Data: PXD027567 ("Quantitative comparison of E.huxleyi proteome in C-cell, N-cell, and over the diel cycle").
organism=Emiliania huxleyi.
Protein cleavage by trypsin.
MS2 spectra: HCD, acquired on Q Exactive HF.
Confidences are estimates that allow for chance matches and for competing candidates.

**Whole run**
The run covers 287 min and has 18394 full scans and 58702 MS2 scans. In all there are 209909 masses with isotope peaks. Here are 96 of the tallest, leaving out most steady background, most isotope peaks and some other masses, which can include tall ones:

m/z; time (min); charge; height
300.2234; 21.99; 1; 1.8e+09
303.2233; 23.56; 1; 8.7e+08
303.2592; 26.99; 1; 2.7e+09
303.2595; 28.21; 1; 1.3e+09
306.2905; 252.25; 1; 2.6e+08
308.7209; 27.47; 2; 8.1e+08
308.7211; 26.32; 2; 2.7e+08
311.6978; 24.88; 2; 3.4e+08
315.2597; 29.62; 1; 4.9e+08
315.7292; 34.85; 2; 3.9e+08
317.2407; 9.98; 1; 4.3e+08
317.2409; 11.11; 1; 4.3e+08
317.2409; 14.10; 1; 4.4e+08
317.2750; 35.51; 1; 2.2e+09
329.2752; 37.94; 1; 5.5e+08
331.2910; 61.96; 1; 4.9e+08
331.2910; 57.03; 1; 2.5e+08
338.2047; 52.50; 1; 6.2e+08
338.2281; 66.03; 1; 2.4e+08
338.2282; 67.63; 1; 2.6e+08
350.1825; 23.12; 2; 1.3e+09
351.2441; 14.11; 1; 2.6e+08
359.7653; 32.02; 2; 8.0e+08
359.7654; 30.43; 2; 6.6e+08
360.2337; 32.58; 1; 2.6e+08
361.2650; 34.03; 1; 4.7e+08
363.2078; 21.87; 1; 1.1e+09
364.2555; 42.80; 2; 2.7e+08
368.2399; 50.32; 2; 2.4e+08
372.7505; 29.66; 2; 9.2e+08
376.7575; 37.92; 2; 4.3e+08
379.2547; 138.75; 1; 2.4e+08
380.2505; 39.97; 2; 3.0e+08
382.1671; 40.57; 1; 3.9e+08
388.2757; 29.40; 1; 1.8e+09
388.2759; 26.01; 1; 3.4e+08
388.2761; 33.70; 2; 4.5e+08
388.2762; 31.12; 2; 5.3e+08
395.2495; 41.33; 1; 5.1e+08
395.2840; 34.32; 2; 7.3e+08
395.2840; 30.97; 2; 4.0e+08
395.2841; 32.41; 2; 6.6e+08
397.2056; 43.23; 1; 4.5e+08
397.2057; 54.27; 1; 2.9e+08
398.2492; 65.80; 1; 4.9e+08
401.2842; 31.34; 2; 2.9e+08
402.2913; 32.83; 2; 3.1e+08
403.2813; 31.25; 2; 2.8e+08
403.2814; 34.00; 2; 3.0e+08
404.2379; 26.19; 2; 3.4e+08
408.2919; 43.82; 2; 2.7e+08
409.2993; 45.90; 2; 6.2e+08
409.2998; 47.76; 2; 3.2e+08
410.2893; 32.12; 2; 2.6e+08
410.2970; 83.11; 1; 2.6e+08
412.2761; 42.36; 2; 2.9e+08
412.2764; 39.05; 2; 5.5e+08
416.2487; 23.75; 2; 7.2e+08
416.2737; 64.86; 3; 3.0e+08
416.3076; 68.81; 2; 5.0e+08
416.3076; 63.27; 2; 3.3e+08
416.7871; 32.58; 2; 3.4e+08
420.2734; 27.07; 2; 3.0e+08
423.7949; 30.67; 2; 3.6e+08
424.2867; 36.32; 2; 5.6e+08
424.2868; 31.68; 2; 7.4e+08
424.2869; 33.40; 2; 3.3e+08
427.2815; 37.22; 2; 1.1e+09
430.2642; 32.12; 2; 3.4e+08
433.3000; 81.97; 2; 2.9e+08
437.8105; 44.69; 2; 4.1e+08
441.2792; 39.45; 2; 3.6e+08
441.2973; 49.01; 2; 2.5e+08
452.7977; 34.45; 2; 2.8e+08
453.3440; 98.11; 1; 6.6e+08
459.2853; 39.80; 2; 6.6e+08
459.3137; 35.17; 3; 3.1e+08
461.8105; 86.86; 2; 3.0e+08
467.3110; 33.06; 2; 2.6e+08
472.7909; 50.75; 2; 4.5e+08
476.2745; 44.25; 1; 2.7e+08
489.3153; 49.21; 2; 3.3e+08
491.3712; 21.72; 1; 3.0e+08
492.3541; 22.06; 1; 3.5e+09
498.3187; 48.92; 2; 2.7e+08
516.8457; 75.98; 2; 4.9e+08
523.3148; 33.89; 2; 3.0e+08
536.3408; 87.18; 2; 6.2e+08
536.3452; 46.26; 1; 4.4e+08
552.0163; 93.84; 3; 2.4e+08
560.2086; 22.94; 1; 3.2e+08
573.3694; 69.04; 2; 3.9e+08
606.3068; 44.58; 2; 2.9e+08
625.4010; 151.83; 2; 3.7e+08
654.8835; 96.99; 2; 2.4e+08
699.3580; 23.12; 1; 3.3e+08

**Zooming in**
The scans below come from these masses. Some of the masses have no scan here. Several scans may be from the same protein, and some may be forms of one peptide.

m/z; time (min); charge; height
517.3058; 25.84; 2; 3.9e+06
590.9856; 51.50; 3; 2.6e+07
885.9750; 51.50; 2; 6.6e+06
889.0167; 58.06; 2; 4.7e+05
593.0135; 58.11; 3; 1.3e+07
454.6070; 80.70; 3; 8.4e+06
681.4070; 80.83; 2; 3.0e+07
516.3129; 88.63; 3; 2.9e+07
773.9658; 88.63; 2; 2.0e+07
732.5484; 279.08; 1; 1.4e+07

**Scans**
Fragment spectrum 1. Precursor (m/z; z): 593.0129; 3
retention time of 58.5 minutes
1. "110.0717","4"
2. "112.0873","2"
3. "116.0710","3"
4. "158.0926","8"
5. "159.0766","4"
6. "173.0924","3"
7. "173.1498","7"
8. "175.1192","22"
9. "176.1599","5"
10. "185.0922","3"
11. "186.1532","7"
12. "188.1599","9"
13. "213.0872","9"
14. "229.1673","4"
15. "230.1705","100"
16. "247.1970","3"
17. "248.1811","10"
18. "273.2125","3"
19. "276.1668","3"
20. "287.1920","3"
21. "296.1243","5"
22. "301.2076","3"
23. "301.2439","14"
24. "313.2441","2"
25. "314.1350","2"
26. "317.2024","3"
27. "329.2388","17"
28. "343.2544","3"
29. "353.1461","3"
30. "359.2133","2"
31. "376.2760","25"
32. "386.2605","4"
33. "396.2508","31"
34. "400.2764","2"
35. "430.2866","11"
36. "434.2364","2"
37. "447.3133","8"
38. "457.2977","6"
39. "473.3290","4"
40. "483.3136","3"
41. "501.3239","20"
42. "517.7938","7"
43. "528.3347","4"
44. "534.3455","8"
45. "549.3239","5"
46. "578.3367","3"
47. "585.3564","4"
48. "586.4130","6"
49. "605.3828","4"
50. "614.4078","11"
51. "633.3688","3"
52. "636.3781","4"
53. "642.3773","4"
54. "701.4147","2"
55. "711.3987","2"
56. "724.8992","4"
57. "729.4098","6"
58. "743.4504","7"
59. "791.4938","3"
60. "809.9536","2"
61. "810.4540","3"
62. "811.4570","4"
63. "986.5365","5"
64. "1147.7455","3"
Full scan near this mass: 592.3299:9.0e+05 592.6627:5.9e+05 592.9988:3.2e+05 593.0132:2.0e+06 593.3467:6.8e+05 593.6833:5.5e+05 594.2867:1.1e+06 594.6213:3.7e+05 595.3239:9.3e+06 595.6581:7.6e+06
Annotation:
| m/z | ion |
|---|---|
| 175.1192 | y1 |
| 276.1668 | y2 |
| 434.2364 | y4 |
| 791.4938 | y5 |
| 396.2508 | y5 2+ |
| 517.7938 | y8 2+ |
| 724.8992 | y12 2+ |
| 329.2388 | b1 |
| 430.2866 | b2 |
| 501.3239 | b3 |
| 614.4078 | b4 |
| 743.4504 | b5 |
| 986.5365 | b8 |
| 158.0926 | y1-NH3 |
| 483.3136 | b3-H2O |
| 301.2439 | a1 |
| 473.3290 | a3 |
| 586.4130 | a4 |
| 112.0873 | imm. R-NH3 |
| 230.1705 | cleaved tag |
First choice: [TMT6plex]-VTAIEAGDK[TMT6plex]GTTR
Estimated confidence: secure, 99%
Competing matches: nothing close
Source protein: Cytochrome f (petA, Q4G3D7)
Further peaks fit a co-eluting peptide: [TMT6plex]-GLGAGGSPDTGAASAK[TMT6plex], charge 3, m/z 592.33; its peaks: y1 376.2760, b2 400.2764, y2 447.3133, b3 457.2977, b4 528.3347, y3 534.3455, b5 585.3564, y4 605.3828, b6 642.3773, b7 729.4098

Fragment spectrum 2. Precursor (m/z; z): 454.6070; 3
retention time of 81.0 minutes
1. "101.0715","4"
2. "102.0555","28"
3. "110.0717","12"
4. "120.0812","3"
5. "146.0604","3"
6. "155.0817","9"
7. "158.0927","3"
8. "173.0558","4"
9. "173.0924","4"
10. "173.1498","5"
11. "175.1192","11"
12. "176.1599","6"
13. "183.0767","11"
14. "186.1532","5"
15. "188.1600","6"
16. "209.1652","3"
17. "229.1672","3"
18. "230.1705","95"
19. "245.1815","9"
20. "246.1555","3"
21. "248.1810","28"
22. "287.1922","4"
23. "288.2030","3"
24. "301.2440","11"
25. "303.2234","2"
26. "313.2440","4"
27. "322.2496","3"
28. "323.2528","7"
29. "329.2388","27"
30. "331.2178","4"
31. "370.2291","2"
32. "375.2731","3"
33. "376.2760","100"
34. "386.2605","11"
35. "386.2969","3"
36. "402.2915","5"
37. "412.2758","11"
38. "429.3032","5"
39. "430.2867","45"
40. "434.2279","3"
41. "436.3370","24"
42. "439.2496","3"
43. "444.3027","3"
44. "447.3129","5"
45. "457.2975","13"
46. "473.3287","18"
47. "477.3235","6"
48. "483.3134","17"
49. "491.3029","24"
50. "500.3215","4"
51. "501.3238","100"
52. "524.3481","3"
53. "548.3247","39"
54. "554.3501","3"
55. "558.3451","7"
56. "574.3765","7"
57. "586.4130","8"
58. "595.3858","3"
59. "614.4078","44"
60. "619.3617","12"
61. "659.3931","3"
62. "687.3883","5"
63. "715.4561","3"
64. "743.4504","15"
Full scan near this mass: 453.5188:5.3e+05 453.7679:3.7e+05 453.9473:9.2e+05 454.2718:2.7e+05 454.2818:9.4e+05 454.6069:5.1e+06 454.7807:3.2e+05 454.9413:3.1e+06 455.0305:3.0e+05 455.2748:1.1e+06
Against scan 1, the neutral mass is about 415.22 Da lighter. Recurring here: scan 1's b1, b2, b3, b4 and b5. Shifted by that mass: that scan's y5 to 376.2760 (y1 here).
Annotation:
| m/z | ion |
|---|---|
| 376.2760 | y1 |
| 491.3029 | y2 |
| 246.1555 | y2 2+ |
| 548.3247 | y3 |
| 619.3617 | y4 |
| 329.2388 | b1 |
| 430.2867 | b2 |
| 501.3238 | b3 |
| 614.4078 | b4 |
| 743.4504 | b5 |
| 412.2758 | b2-H2O |
| 483.3134 | b3-H2O |
| 301.2440 | a1 |
| 402.2915 | a2 |
| 473.3287 | a3 |
| 586.4130 | a4 |
| 715.4561 | a5 |
| 155.0817 | internal TA-H2O |
| 173.0558 | internal GD |
| 173.0924 | internal TA |
| 102.0555 | imm. E |
| 230.1705 | cleaved tag |
First choice: [TMT6plex]-VTAIEAGDK[TMT6plex]
Estimated confidence: secure, 99%
Competing matches: nothing close
Source protein: Cytochrome f (petA, Q4G3D7)

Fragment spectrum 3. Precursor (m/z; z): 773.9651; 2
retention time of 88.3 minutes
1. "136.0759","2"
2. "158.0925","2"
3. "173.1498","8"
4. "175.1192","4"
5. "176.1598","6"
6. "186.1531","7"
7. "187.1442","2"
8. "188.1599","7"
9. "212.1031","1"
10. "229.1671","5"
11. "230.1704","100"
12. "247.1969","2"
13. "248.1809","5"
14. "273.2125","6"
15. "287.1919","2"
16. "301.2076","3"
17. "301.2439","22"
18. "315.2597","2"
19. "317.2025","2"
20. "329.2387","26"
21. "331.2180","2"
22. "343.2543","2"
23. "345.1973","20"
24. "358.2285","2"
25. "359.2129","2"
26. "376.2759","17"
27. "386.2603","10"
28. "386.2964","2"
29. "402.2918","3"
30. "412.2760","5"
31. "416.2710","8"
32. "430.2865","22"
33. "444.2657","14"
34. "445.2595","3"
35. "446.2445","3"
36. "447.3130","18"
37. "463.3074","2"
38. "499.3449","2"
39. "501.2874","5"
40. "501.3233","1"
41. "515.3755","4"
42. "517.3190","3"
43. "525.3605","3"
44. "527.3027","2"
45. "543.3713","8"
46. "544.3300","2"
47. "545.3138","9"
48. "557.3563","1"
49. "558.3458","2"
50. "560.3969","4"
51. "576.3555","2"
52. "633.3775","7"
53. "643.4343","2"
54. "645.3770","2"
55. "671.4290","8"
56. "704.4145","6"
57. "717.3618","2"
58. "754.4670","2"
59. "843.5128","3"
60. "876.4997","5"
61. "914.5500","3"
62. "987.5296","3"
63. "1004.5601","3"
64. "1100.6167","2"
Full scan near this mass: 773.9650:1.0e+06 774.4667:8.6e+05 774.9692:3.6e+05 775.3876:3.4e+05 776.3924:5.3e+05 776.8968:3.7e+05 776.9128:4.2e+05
Annotation:
| m/z | ion |
|---|---|
| 376.2759 | y1 |
| 447.3130 | y2 |
| 576.3555 | y3 |
| 633.3775 | y4 |
| 704.4145 | y5 |
| 876.4997 | y7 |
| 1004.5601 | y8 |
| 329.2387 | b1 |
| 430.2865 | b2 |
| 543.3713 | b3 |
| 671.4290 | b4 |
| 843.5128 | b6 |
| 914.5500 | b7 |
| 1100.6167 | b9 |
| 558.3458 | y3-H2O |
| 987.5296 | y8-NH3 |
| 412.2760 | b2-H2O |
| 525.3605 | b3-H2O |
| 754.4670 | b5-H2O |
| 301.2439 | a1 |
| 402.2918 | a2 |
| 515.3755 | a3 |
| 643.4343 | a4 |
| 230.1704 | cleaved tag |
First choice: [TMT6plex]-VTIQTAAGEAK[TMT6plex]
Estimated confidence: secure, 99%
Competing matches: nothing close
Source protein: Cytochrome f (petA, Q4G3D7)

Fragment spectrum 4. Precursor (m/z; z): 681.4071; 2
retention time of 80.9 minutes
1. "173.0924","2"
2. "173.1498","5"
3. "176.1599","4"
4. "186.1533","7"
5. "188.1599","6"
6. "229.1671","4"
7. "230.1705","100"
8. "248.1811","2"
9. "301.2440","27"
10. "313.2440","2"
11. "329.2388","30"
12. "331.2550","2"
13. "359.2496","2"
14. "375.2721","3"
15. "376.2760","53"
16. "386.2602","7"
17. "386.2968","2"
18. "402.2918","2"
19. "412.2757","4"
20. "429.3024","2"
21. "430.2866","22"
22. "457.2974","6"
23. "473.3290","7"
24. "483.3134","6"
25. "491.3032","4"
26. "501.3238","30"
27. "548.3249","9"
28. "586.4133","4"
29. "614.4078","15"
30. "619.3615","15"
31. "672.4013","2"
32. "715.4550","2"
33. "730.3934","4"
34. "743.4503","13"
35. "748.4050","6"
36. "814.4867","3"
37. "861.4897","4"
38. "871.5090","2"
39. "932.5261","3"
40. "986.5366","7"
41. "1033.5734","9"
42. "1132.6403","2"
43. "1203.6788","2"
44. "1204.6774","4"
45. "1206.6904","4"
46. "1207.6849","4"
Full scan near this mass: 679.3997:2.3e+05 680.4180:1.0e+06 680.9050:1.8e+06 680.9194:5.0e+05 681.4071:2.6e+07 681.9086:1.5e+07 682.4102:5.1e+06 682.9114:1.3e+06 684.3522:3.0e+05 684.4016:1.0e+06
The same neutral mass as scan 2, in a different charge state and at about the same time. Shared peaks include scan 2's b2, b3, b4, b5, y1, y2, y3 and y4.
Annotation:
| m/z | ion |
|---|---|
| 376.2760 | y1 |
| 491.3032 | y2 |
| 548.3249 | y3 |
| 619.3615 | y4 |
| 748.4050 | y5 |
| 861.4897 | y6 |
| 932.5261 | y7 |
| 1033.5734 | y8 |
| 329.2388 | b1 |
| 430.2866 | b2 |
| 501.3238 | b3 |
| 614.4078 | b4 |
| 743.4503 | b5 |
| 814.4867 | b6 |
| 871.5090 | b7 |
| 986.5366 | b8 |
| 359.2496 | y1-NH3 |
| 730.3934 | y5-H2O |
| 412.2757 | b2-H2O |
| 483.3134 | b3-H2O |
| 301.2440 | a1 |
| 402.2918 | a2 |
| 473.3290 | a3 |
| 586.4133 | a4 |
| 715.4550 | a5 |
| 672.4013 | parent-H2O 2+ |
| 173.0924 | internal TA |
| 230.1705 | cleaved tag |
First choice: [TMT6plex]-VTAIEAGDK[TMT6plex]
Estimated confidence: secure, 99%
Competing matches: nothing close
Source protein: Cytochrome f (petA, Q4G3D7)

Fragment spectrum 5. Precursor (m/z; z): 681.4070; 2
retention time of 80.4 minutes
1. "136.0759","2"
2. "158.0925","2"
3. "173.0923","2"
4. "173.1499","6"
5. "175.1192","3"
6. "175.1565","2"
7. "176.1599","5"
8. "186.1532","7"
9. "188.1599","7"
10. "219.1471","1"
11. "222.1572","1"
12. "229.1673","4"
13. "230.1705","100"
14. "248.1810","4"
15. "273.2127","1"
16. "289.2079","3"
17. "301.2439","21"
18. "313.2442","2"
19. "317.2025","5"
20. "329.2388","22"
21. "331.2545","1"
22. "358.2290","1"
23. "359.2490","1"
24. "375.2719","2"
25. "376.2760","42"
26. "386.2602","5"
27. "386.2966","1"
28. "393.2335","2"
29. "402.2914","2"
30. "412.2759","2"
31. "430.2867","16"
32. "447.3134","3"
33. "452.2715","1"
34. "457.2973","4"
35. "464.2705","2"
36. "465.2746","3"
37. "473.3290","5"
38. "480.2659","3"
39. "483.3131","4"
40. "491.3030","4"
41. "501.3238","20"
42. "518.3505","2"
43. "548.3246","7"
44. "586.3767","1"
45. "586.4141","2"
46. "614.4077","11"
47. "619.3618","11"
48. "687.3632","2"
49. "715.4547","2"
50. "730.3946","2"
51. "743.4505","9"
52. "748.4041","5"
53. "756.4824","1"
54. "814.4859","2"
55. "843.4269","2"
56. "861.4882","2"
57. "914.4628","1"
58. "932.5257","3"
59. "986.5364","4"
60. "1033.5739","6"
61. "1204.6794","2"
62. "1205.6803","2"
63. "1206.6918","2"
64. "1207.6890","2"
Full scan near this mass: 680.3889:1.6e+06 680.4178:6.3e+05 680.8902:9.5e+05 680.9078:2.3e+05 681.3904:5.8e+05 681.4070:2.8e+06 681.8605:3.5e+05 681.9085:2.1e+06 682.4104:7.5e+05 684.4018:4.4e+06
Same precursor as scan 4. Shared peaks include that scan's y1, y2, y3, y4, y5, y6, y7 and y8.
Annotation:
| m/z | ion |
|---|---|
| 376.2760 | y1 |
| 491.3030 | y2 |
| 548.3246 | y3 |
| 619.3618 | y4 |
| 748.4041 | y5 |
| 861.4882 | y6 |
| 932.5257 | y7 |
| 1033.5739 | y8 |
| 329.2388 | b1 |
| 430.2867 | b2 |
| 501.3238 | b3 |
| 614.4077 | b4 |
| 743.4505 | b5 |
| 814.4859 | b6 |
| 986.5364 | b8 |
| 359.2490 | y1-NH3 |
| 730.3946 | y5-H2O |
| 412.2759 | b2-H2O |
| 483.3131 | b3-H2O |
| 301.2439 | a1 |
| 402.2914 | a2 |
| 473.3290 | a3 |
| 586.4141 | a4 |
| 715.4547 | a5 |
| 173.0923 | internal TA |
| 230.1705 | cleaved tag |
First choice: [TMT6plex]-VTAIEAGDK[TMT6plex]
Estimated confidence: secure, 99%
Competing matches: nothing close
Source protein: Cytochrome f (petA, Q4G3D7)

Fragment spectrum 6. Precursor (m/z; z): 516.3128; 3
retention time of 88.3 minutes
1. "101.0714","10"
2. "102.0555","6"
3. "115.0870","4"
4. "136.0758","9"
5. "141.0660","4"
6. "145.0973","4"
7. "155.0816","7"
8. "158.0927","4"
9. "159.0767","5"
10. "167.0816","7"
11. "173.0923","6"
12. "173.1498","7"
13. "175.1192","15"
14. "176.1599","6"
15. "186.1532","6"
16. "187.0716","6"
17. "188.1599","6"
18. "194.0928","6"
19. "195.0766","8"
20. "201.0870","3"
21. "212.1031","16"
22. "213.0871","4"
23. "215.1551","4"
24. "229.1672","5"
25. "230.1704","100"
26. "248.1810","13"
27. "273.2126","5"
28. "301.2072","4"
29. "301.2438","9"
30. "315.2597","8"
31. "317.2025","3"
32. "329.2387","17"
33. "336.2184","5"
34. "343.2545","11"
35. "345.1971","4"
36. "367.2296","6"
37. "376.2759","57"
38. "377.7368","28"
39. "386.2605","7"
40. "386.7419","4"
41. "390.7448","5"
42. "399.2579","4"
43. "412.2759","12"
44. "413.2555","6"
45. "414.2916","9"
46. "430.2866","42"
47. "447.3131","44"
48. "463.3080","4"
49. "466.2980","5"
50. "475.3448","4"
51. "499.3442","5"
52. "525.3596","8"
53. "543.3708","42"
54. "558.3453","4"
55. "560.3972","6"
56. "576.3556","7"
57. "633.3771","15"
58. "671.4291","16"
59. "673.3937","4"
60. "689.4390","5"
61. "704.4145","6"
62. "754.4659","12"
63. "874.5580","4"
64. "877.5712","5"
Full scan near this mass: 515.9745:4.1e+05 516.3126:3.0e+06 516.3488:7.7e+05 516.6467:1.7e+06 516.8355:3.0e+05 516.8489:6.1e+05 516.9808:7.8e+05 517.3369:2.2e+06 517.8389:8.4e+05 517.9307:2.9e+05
Same neutral mass as scan 3, in a different charge state and at about the same time. Recurring here: that scan's b2, b3, b4, y1, y2, y3, y4 and y5.
Annotation:
| m/z | ion |
|---|---|
| 376.2759 | y1 |
| 447.3131 | y2 |
| 576.3556 | y3 |
| 633.3771 | y4 |
| 704.4145 | y5 |
| 329.2387 | b1 |
| 430.2866 | b2 |
| 543.3708 | b3 |
| 671.4291 | b4 |
| 558.3453 | y3-H2O |
| 412.2759 | b2-H2O |
| 525.3596 | b3-H2O |
| 754.4659 | b5-H2O |
| 301.2438 | a1 |
| 145.0973 | internal TA-CO |
| 155.0816 | internal TA-H2O |
| 159.0767 | internal GE-CO |
| 173.0923 | internal TA |
| 187.0716 | internal GE |
| 201.0870 | internal EA |
| 101.0714 | imm. Q |
| 102.0555 | imm. E |
| 230.1704 | cleaved tag |
First choice: [TMT6plex]-VTIQTAAGEAK[TMT6plex]
Estimated confidence: secure, 99%
Competing matches: nothing close
Source protein: Cytochrome f (petA, Q4G3D7)

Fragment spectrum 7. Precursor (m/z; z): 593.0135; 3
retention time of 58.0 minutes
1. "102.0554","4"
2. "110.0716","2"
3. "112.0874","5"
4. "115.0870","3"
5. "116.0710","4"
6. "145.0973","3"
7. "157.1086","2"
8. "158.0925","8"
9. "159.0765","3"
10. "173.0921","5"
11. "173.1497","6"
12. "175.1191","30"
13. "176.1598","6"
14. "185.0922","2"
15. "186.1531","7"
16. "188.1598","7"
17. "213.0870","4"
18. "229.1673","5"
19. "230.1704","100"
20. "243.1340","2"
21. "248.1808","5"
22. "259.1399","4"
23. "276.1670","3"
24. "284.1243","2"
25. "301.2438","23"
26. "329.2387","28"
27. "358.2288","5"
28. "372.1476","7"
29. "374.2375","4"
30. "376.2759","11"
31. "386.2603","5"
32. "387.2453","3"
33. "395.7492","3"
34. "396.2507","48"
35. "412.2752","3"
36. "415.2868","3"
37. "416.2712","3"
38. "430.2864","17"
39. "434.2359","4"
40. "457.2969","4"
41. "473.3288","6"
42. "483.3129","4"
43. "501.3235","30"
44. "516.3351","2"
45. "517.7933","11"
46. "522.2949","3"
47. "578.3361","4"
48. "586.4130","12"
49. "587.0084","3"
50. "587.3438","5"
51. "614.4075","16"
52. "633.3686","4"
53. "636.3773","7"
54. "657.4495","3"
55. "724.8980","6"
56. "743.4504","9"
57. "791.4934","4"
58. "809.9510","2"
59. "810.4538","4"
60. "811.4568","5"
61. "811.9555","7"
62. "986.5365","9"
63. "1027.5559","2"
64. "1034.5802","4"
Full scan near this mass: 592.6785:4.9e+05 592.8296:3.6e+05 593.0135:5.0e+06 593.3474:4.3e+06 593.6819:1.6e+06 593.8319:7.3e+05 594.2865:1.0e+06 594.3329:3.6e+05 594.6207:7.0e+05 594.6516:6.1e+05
The same precursor as scan 1. Shared peaks include scan 1's b8, y1, y2, y4, y5, y5 2+, y8 2+ and y12 2+.
Annotation:
| m/z | ion |
|---|---|
| 175.1191 | y1 |
| 276.1670 | y2 |
| 434.2359 | y4 |
| 791.4934 | y5 |
| 396.2507 | y5 2+ |
| 1034.5802 | y8 |
| 517.7933 | y8 2+ |
| 724.8980 | y12 2+ |
| 329.2387 | b1 |
| 430.2864 | b2 |
| 501.3235 | b3 |
| 614.4075 | b4 |
| 743.4504 | b5 |
| 986.5365 | b8 |
| 157.1086 | y1-H2O |
| 158.0925 | y1-NH3 |
| 259.1399 | y2-NH3 |
| 387.2453 | y5-H2O 2+ |
| 412.2752 | b2-H2O |
| 483.3129 | b3-H2O |
| 301.2438 | a1 |
| 473.3288 | a3 |
| 586.4130 | a4 |
| 587.0084 | parent-H2O 3+ |
| 145.0973 | internal TA-CO |
| 159.0765 | internal GT |
| 173.0921 | internal TA |
| 243.1340 | internal IE |
| 415.2868 | internal K[TMT6plex]G |
| 516.3351 | internal K[TMT6plex]GT |
| 102.0554 | imm. E |
| 112.0874 | imm. R-NH3 |
| 230.1704 | cleaved tag |
| 587.3438 | parent-H2O 3+ isotope |
First choice: [TMT6plex]-VTAIEAGDK[TMT6plex]GTTR
Estimated confidence: secure, 99%
Competing matches: nothing close
Source protein: Cytochrome f (petA, Q4G3D7)

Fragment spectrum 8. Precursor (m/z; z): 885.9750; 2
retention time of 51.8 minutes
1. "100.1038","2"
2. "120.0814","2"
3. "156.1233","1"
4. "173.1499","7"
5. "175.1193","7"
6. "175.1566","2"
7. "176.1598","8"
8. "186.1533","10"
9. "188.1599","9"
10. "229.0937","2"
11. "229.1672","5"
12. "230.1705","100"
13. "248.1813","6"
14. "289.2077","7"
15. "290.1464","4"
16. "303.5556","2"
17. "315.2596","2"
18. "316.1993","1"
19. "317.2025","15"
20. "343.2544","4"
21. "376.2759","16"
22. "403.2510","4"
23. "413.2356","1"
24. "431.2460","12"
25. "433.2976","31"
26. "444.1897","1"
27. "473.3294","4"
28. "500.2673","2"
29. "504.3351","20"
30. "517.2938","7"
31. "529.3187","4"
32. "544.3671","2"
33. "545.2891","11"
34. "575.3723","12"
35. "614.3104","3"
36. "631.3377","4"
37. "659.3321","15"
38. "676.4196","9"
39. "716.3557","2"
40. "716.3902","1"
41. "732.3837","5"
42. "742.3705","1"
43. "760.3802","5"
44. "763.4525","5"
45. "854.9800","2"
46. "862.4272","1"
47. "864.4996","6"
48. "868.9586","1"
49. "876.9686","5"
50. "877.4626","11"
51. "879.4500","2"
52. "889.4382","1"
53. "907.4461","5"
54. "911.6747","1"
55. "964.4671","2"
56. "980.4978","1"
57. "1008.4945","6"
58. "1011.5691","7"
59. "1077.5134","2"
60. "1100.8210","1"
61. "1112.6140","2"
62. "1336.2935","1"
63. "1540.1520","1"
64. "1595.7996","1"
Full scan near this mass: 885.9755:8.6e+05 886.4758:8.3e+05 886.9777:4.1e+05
Annotation:
| m/z | ion |
|---|---|
| 376.2759 | y1 |
| 433.2976 | y2 |
| 504.3351 | y3 |
| 575.3723 | y4 |
| 676.4196 | y5 |
| 763.4525 | y6 |
| 864.4996 | y7 |
| 1011.5691 | y8 |
| 1112.6140 | y9 |
| 317.2025 | b1 |
| 431.2460 | b2 |
| 545.2891 | b3 |
| 659.3321 | b4 |
| 760.3802 | b5 |
| 907.4461 | b6 |
| 1008.4945 | b7 |
| 413.2356 | b2-H2O |
| 742.3705 | b5-H2O |
| 889.4382 | b6-H2O |
| 1077.5134 | b8-H2O |
| 289.2077 | a1 |
| 403.2510 | a2 |
| 517.2938 | a3 |
| 631.3377 | a4 |
| 732.3837 | a5 |
| 879.4500 | a6 |
| 980.4978 | a7 |
| 876.9686 | parent-H2O 2+ |
| 877.4626 | parent-NH3 2+ |
| 229.0937 | internal NN |
| 120.0814 | imm. F |
| 230.1705 | cleaved tag |
First choice: [TMT6plex]-SNNNTFTSTAAGK[TMT6plex]
Estimated confidence: secure, 99%
Competing matches: nothing close
Source protein: Cytochrome f (petA, Q4G3D7)

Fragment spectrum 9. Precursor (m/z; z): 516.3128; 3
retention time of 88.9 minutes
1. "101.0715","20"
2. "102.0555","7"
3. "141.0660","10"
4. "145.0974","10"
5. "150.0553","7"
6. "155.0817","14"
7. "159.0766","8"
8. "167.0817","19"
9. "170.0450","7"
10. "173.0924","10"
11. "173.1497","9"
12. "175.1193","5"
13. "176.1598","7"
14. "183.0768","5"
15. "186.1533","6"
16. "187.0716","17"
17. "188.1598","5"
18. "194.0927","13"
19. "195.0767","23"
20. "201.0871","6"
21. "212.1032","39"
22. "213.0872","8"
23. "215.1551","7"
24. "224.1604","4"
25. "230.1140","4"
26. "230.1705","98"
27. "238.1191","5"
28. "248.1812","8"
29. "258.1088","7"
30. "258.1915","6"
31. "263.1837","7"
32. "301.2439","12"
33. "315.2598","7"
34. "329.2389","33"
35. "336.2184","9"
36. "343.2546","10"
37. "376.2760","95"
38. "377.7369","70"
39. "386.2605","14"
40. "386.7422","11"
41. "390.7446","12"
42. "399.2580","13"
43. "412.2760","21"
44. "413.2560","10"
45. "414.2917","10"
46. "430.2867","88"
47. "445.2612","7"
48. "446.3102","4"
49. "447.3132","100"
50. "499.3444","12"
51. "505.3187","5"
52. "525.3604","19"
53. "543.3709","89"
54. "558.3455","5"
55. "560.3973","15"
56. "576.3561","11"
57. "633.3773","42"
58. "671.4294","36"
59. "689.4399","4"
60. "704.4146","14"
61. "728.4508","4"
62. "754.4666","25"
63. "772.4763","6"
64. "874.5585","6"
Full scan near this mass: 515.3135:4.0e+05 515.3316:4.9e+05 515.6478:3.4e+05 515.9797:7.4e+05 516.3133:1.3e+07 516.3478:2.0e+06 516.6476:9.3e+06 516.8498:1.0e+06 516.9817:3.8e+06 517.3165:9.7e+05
The same precursor as scan 6. Recurring here: that scan's b2, b3, b4, y1, y2, y3, y4 and y5.
Annotation:
| m/z | ion |
|---|---|
| 376.2760 | y1 |
| 447.3132 | y2 |
| 224.1604 | y2 2+ |
| 576.3561 | y3 |
| 633.3773 | y4 |
| 704.4146 | y5 |
| 329.2389 | b1 |
| 430.2867 | b2 |
| 543.3709 | b3 |
| 671.4294 | b4 |
| 772.4763 | b5 |
| 558.3455 | y3-H2O |
| 412.2760 | b2-H2O |
| 525.3604 | b3-H2O |
| 754.4666 | b5-H2O |
| 301.2439 | a1 |
| 145.0974 | internal TA-CO |
| 155.0817 | internal TA-H2O |
| 159.0766 | internal GE-CO |
| 173.0924 | internal TA |
| 183.0768 | internal EA-H2O |
| 187.0716 | internal GE |
| 201.0871 | internal EA |
| 212.1032 | internal QT-H2O |
| 230.1140 | internal QT |
| 258.1088 | internal AGE |
| 101.0715 | imm. Q |
| 102.0555 | imm. E |
| 230.1705 | cleaved tag |
First choice: [TMT6plex]-VTIQTAAGEAK[TMT6plex]
Estimated confidence: secure, 99%
Competing matches: nothing close
Source protein: Cytochrome f (petA, Q4G3D7)

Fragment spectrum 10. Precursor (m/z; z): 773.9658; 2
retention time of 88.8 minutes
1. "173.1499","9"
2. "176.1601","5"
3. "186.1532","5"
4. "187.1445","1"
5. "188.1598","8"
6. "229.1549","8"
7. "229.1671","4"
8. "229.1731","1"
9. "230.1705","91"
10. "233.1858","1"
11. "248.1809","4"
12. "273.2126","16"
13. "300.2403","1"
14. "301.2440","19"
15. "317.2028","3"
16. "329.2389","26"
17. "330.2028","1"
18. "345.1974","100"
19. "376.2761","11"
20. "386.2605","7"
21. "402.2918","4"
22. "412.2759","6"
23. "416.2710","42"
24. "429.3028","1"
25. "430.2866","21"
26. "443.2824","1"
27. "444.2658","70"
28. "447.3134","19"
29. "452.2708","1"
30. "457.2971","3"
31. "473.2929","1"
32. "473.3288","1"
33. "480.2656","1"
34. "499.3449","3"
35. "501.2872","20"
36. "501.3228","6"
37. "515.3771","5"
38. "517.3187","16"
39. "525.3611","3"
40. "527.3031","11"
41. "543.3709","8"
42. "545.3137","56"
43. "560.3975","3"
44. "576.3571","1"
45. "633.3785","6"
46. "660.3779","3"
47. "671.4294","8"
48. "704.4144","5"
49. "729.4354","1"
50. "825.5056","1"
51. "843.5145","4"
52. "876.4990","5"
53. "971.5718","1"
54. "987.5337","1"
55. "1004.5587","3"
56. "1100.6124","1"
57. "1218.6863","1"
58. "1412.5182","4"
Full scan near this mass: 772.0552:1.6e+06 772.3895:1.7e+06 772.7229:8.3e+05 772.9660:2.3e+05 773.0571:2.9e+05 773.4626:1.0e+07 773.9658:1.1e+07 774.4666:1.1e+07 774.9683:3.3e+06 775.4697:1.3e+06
Same neutral mass as scan 6, in a different charge state and at about the same time. Recurring here: that scan's b2, b3, b4, y1, y2, y3, y4 and y5.
Annotation:
| m/z | ion |
|---|---|
| 376.2761 | y1 |
| 447.3134 | y2 |
| 576.3571 | y3 |
| 633.3785 | y4 |
| 704.4144 | y5 |
| 876.4990 | y7 |
| 1004.5587 | y8 |
| 1218.6863 | y10 |
| 329.2389 | b1 |
| 430.2866 | b2 |
| 543.3709 | b3 |
| 671.4294 | b4 |
| 843.5145 | b6 |
| 971.5718 | b8 |
| 1100.6124 | b9 |
| 429.3028 | y2-H2O |
| 987.5337 | y8-NH3 |
| 412.2759 | b2-H2O |
| 525.3611 | b3-H2O |
| 825.5056 | b6-H2O |
| 301.2440 | a1 |
| 402.2918 | a2 |
| 515.3771 | a3 |
| 230.1705 | cleaved tag |
First choice: [TMT6plex]-VTIQTAAGEAK[TMT6plex]
Estimated confidence: secure, 99%
Competing matches: nothing close
Source protein: Cytochrome f (petA, Q4G3D7)

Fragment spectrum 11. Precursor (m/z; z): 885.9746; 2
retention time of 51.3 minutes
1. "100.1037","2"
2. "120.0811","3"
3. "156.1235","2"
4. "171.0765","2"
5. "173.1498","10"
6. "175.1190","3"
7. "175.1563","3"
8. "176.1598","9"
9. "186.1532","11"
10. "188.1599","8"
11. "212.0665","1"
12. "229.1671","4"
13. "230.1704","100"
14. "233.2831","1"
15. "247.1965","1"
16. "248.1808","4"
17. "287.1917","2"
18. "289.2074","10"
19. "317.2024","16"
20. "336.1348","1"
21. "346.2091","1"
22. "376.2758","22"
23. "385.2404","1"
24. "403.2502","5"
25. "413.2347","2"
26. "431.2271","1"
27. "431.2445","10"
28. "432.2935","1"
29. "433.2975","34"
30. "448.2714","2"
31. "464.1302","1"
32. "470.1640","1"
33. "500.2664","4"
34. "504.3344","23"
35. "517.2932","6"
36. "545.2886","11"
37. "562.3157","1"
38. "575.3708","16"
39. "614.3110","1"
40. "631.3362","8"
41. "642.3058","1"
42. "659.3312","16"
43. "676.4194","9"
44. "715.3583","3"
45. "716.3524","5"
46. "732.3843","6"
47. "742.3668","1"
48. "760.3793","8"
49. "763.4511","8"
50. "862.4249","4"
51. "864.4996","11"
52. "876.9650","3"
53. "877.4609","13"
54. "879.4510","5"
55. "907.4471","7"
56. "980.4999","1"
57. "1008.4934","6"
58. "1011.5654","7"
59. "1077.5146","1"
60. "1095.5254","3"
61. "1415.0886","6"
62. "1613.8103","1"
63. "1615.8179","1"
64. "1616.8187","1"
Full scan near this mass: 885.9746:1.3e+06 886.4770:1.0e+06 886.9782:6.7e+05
The same precursor as scan 8. The peaks in common include scan 8's y1, y2, y3, y4, y5, y6, y7 and y8.
Annotation:
| m/z | ion |
|---|---|
| 376.2758 | y1 |
| 433.2975 | y2 |
| 504.3344 | y3 |
| 575.3708 | y4 |
| 676.4194 | y5 |
| 763.4511 | y6 |
| 864.4996 | y7 |
| 1011.5654 | y8 |
| 317.2024 | b1 |
| 431.2445 | b2 |
| 545.2886 | b3 |
| 659.3312 | b4 |
| 760.3793 | b5 |
| 907.4471 | b6 |
| 1008.4934 | b7 |
| 1095.5254 | b8 |
| 413.2347 | b2-H2O |
| 642.3058 | b4-NH3 |
| 742.3668 | b5-H2O |
| 1077.5146 | b8-H2O |
| 289.2074 | a1 |
| 403.2502 | a2 |
| 517.2932 | a3 |
| 631.3362 | a4 |
| 732.3843 | a5 |
| 879.4510 | a6 |
| 980.4999 | a7 |
| 876.9650 | parent-H2O 2+ |
| 877.4609 | parent-NH3 2+ |
| 120.0811 | imm. F |
| 230.1704 | cleaved tag |
First choice: [TMT6plex]-SNNNTFTSTAAGK[TMT6plex]
Estimated confidence: secure, 99%
Competing matches: nothing close
Source protein: Cytochrome f (petA, Q4G3D7)

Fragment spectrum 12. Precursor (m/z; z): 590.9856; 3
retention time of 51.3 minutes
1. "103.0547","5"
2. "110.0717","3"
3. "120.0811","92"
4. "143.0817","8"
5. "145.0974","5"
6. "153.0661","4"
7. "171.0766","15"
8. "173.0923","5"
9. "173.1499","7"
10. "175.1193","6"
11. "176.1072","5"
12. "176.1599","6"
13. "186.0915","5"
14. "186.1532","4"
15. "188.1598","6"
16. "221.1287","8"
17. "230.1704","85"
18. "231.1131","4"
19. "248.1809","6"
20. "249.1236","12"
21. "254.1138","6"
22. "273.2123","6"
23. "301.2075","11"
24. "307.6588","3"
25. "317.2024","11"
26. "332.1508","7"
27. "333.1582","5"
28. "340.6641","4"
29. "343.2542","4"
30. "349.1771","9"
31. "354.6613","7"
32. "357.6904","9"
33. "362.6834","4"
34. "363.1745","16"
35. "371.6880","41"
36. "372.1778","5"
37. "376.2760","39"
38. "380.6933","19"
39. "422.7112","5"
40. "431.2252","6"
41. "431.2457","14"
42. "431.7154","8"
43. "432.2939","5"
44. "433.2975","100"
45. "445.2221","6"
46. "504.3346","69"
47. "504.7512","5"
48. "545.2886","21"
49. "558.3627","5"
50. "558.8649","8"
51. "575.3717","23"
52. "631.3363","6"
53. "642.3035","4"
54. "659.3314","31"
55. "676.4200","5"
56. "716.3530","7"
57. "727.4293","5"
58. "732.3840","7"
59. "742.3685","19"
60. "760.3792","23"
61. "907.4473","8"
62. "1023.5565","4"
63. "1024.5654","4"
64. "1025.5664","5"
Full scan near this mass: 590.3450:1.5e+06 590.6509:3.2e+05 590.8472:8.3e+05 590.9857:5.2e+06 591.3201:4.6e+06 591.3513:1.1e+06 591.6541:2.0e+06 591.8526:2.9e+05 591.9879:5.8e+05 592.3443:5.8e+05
The same neutral mass as scan 11, at another charge and at about the same time. Recurring here: that scan's b4, b5, b6, y1, y2, y3, y4 and y5.
Annotation:
| m/z | ion |
|---|---|
| 376.2760 | y1 |
| 433.2975 | y2 |
| 504.3346 | y3 |
| 575.3717 | y4 |
| 676.4200 | y5 |
| 317.2024 | b1 |
| 431.2457 | b2 |
| 545.2886 | b3 |
| 659.3314 | b4 |
| 760.3792 | b5 |
| 907.4473 | b6 |
| 642.3035 | b4-NH3 |
| 742.3685 | b5-H2O |
| 631.3363 | a4 |
| 732.3840 | a5 |
| 143.0817 | internal AA |
| 145.0974 | internal TA-CO |
| 173.0923 | internal TA |
| 221.1287 | internal TF-CO |
| 231.1131 | internal TF-H2O |
| 249.1236 | internal TF |
| 120.0811 | imm. F |
| 230.1704 | cleaved tag |
First choice: [TMT6plex]-SNNNTFTSTAAGK[TMT6plex]
Estimated confidence: secure, 99%
Competing matches: nothing close
Source protein: Cytochrome f (petA, Q4G3D7)

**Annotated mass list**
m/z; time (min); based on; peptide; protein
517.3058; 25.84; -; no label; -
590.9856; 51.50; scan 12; [TMT6plex]-SNNNTFTSTAAGK[TMT6plex]; petA
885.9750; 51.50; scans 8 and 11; [TMT6plex]-SNNNTFTSTAAGK[TMT6plex]; petA
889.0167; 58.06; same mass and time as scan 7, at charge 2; [TMT6plex]-VTAIEAGDK[TMT6plex]GTTR; petA
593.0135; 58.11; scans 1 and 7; [TMT6plex]-VTAIEAGDK[TMT6plex]GTTR; petA
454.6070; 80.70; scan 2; [TMT6plex]-VTAIEAGDK[TMT6plex]; petA
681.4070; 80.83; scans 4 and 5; [TMT6plex]-VTAIEAGDK[TMT6plex]; petA
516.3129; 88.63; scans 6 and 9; [TMT6plex]-VTIQTAAGEAK[TMT6plex]; petA
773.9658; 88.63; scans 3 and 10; [TMT6plex]-VTIQTAAGEAK[TMT6plex]; petA
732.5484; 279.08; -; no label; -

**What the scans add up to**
- Scans 1, 2, 3, 4, 5, 6, 7, 8, 9, 10, 11 and 12: 4 peptides of Cytochrome f (petA, Q4G3D7). These scans cover residues 194-230 of its 312 residues.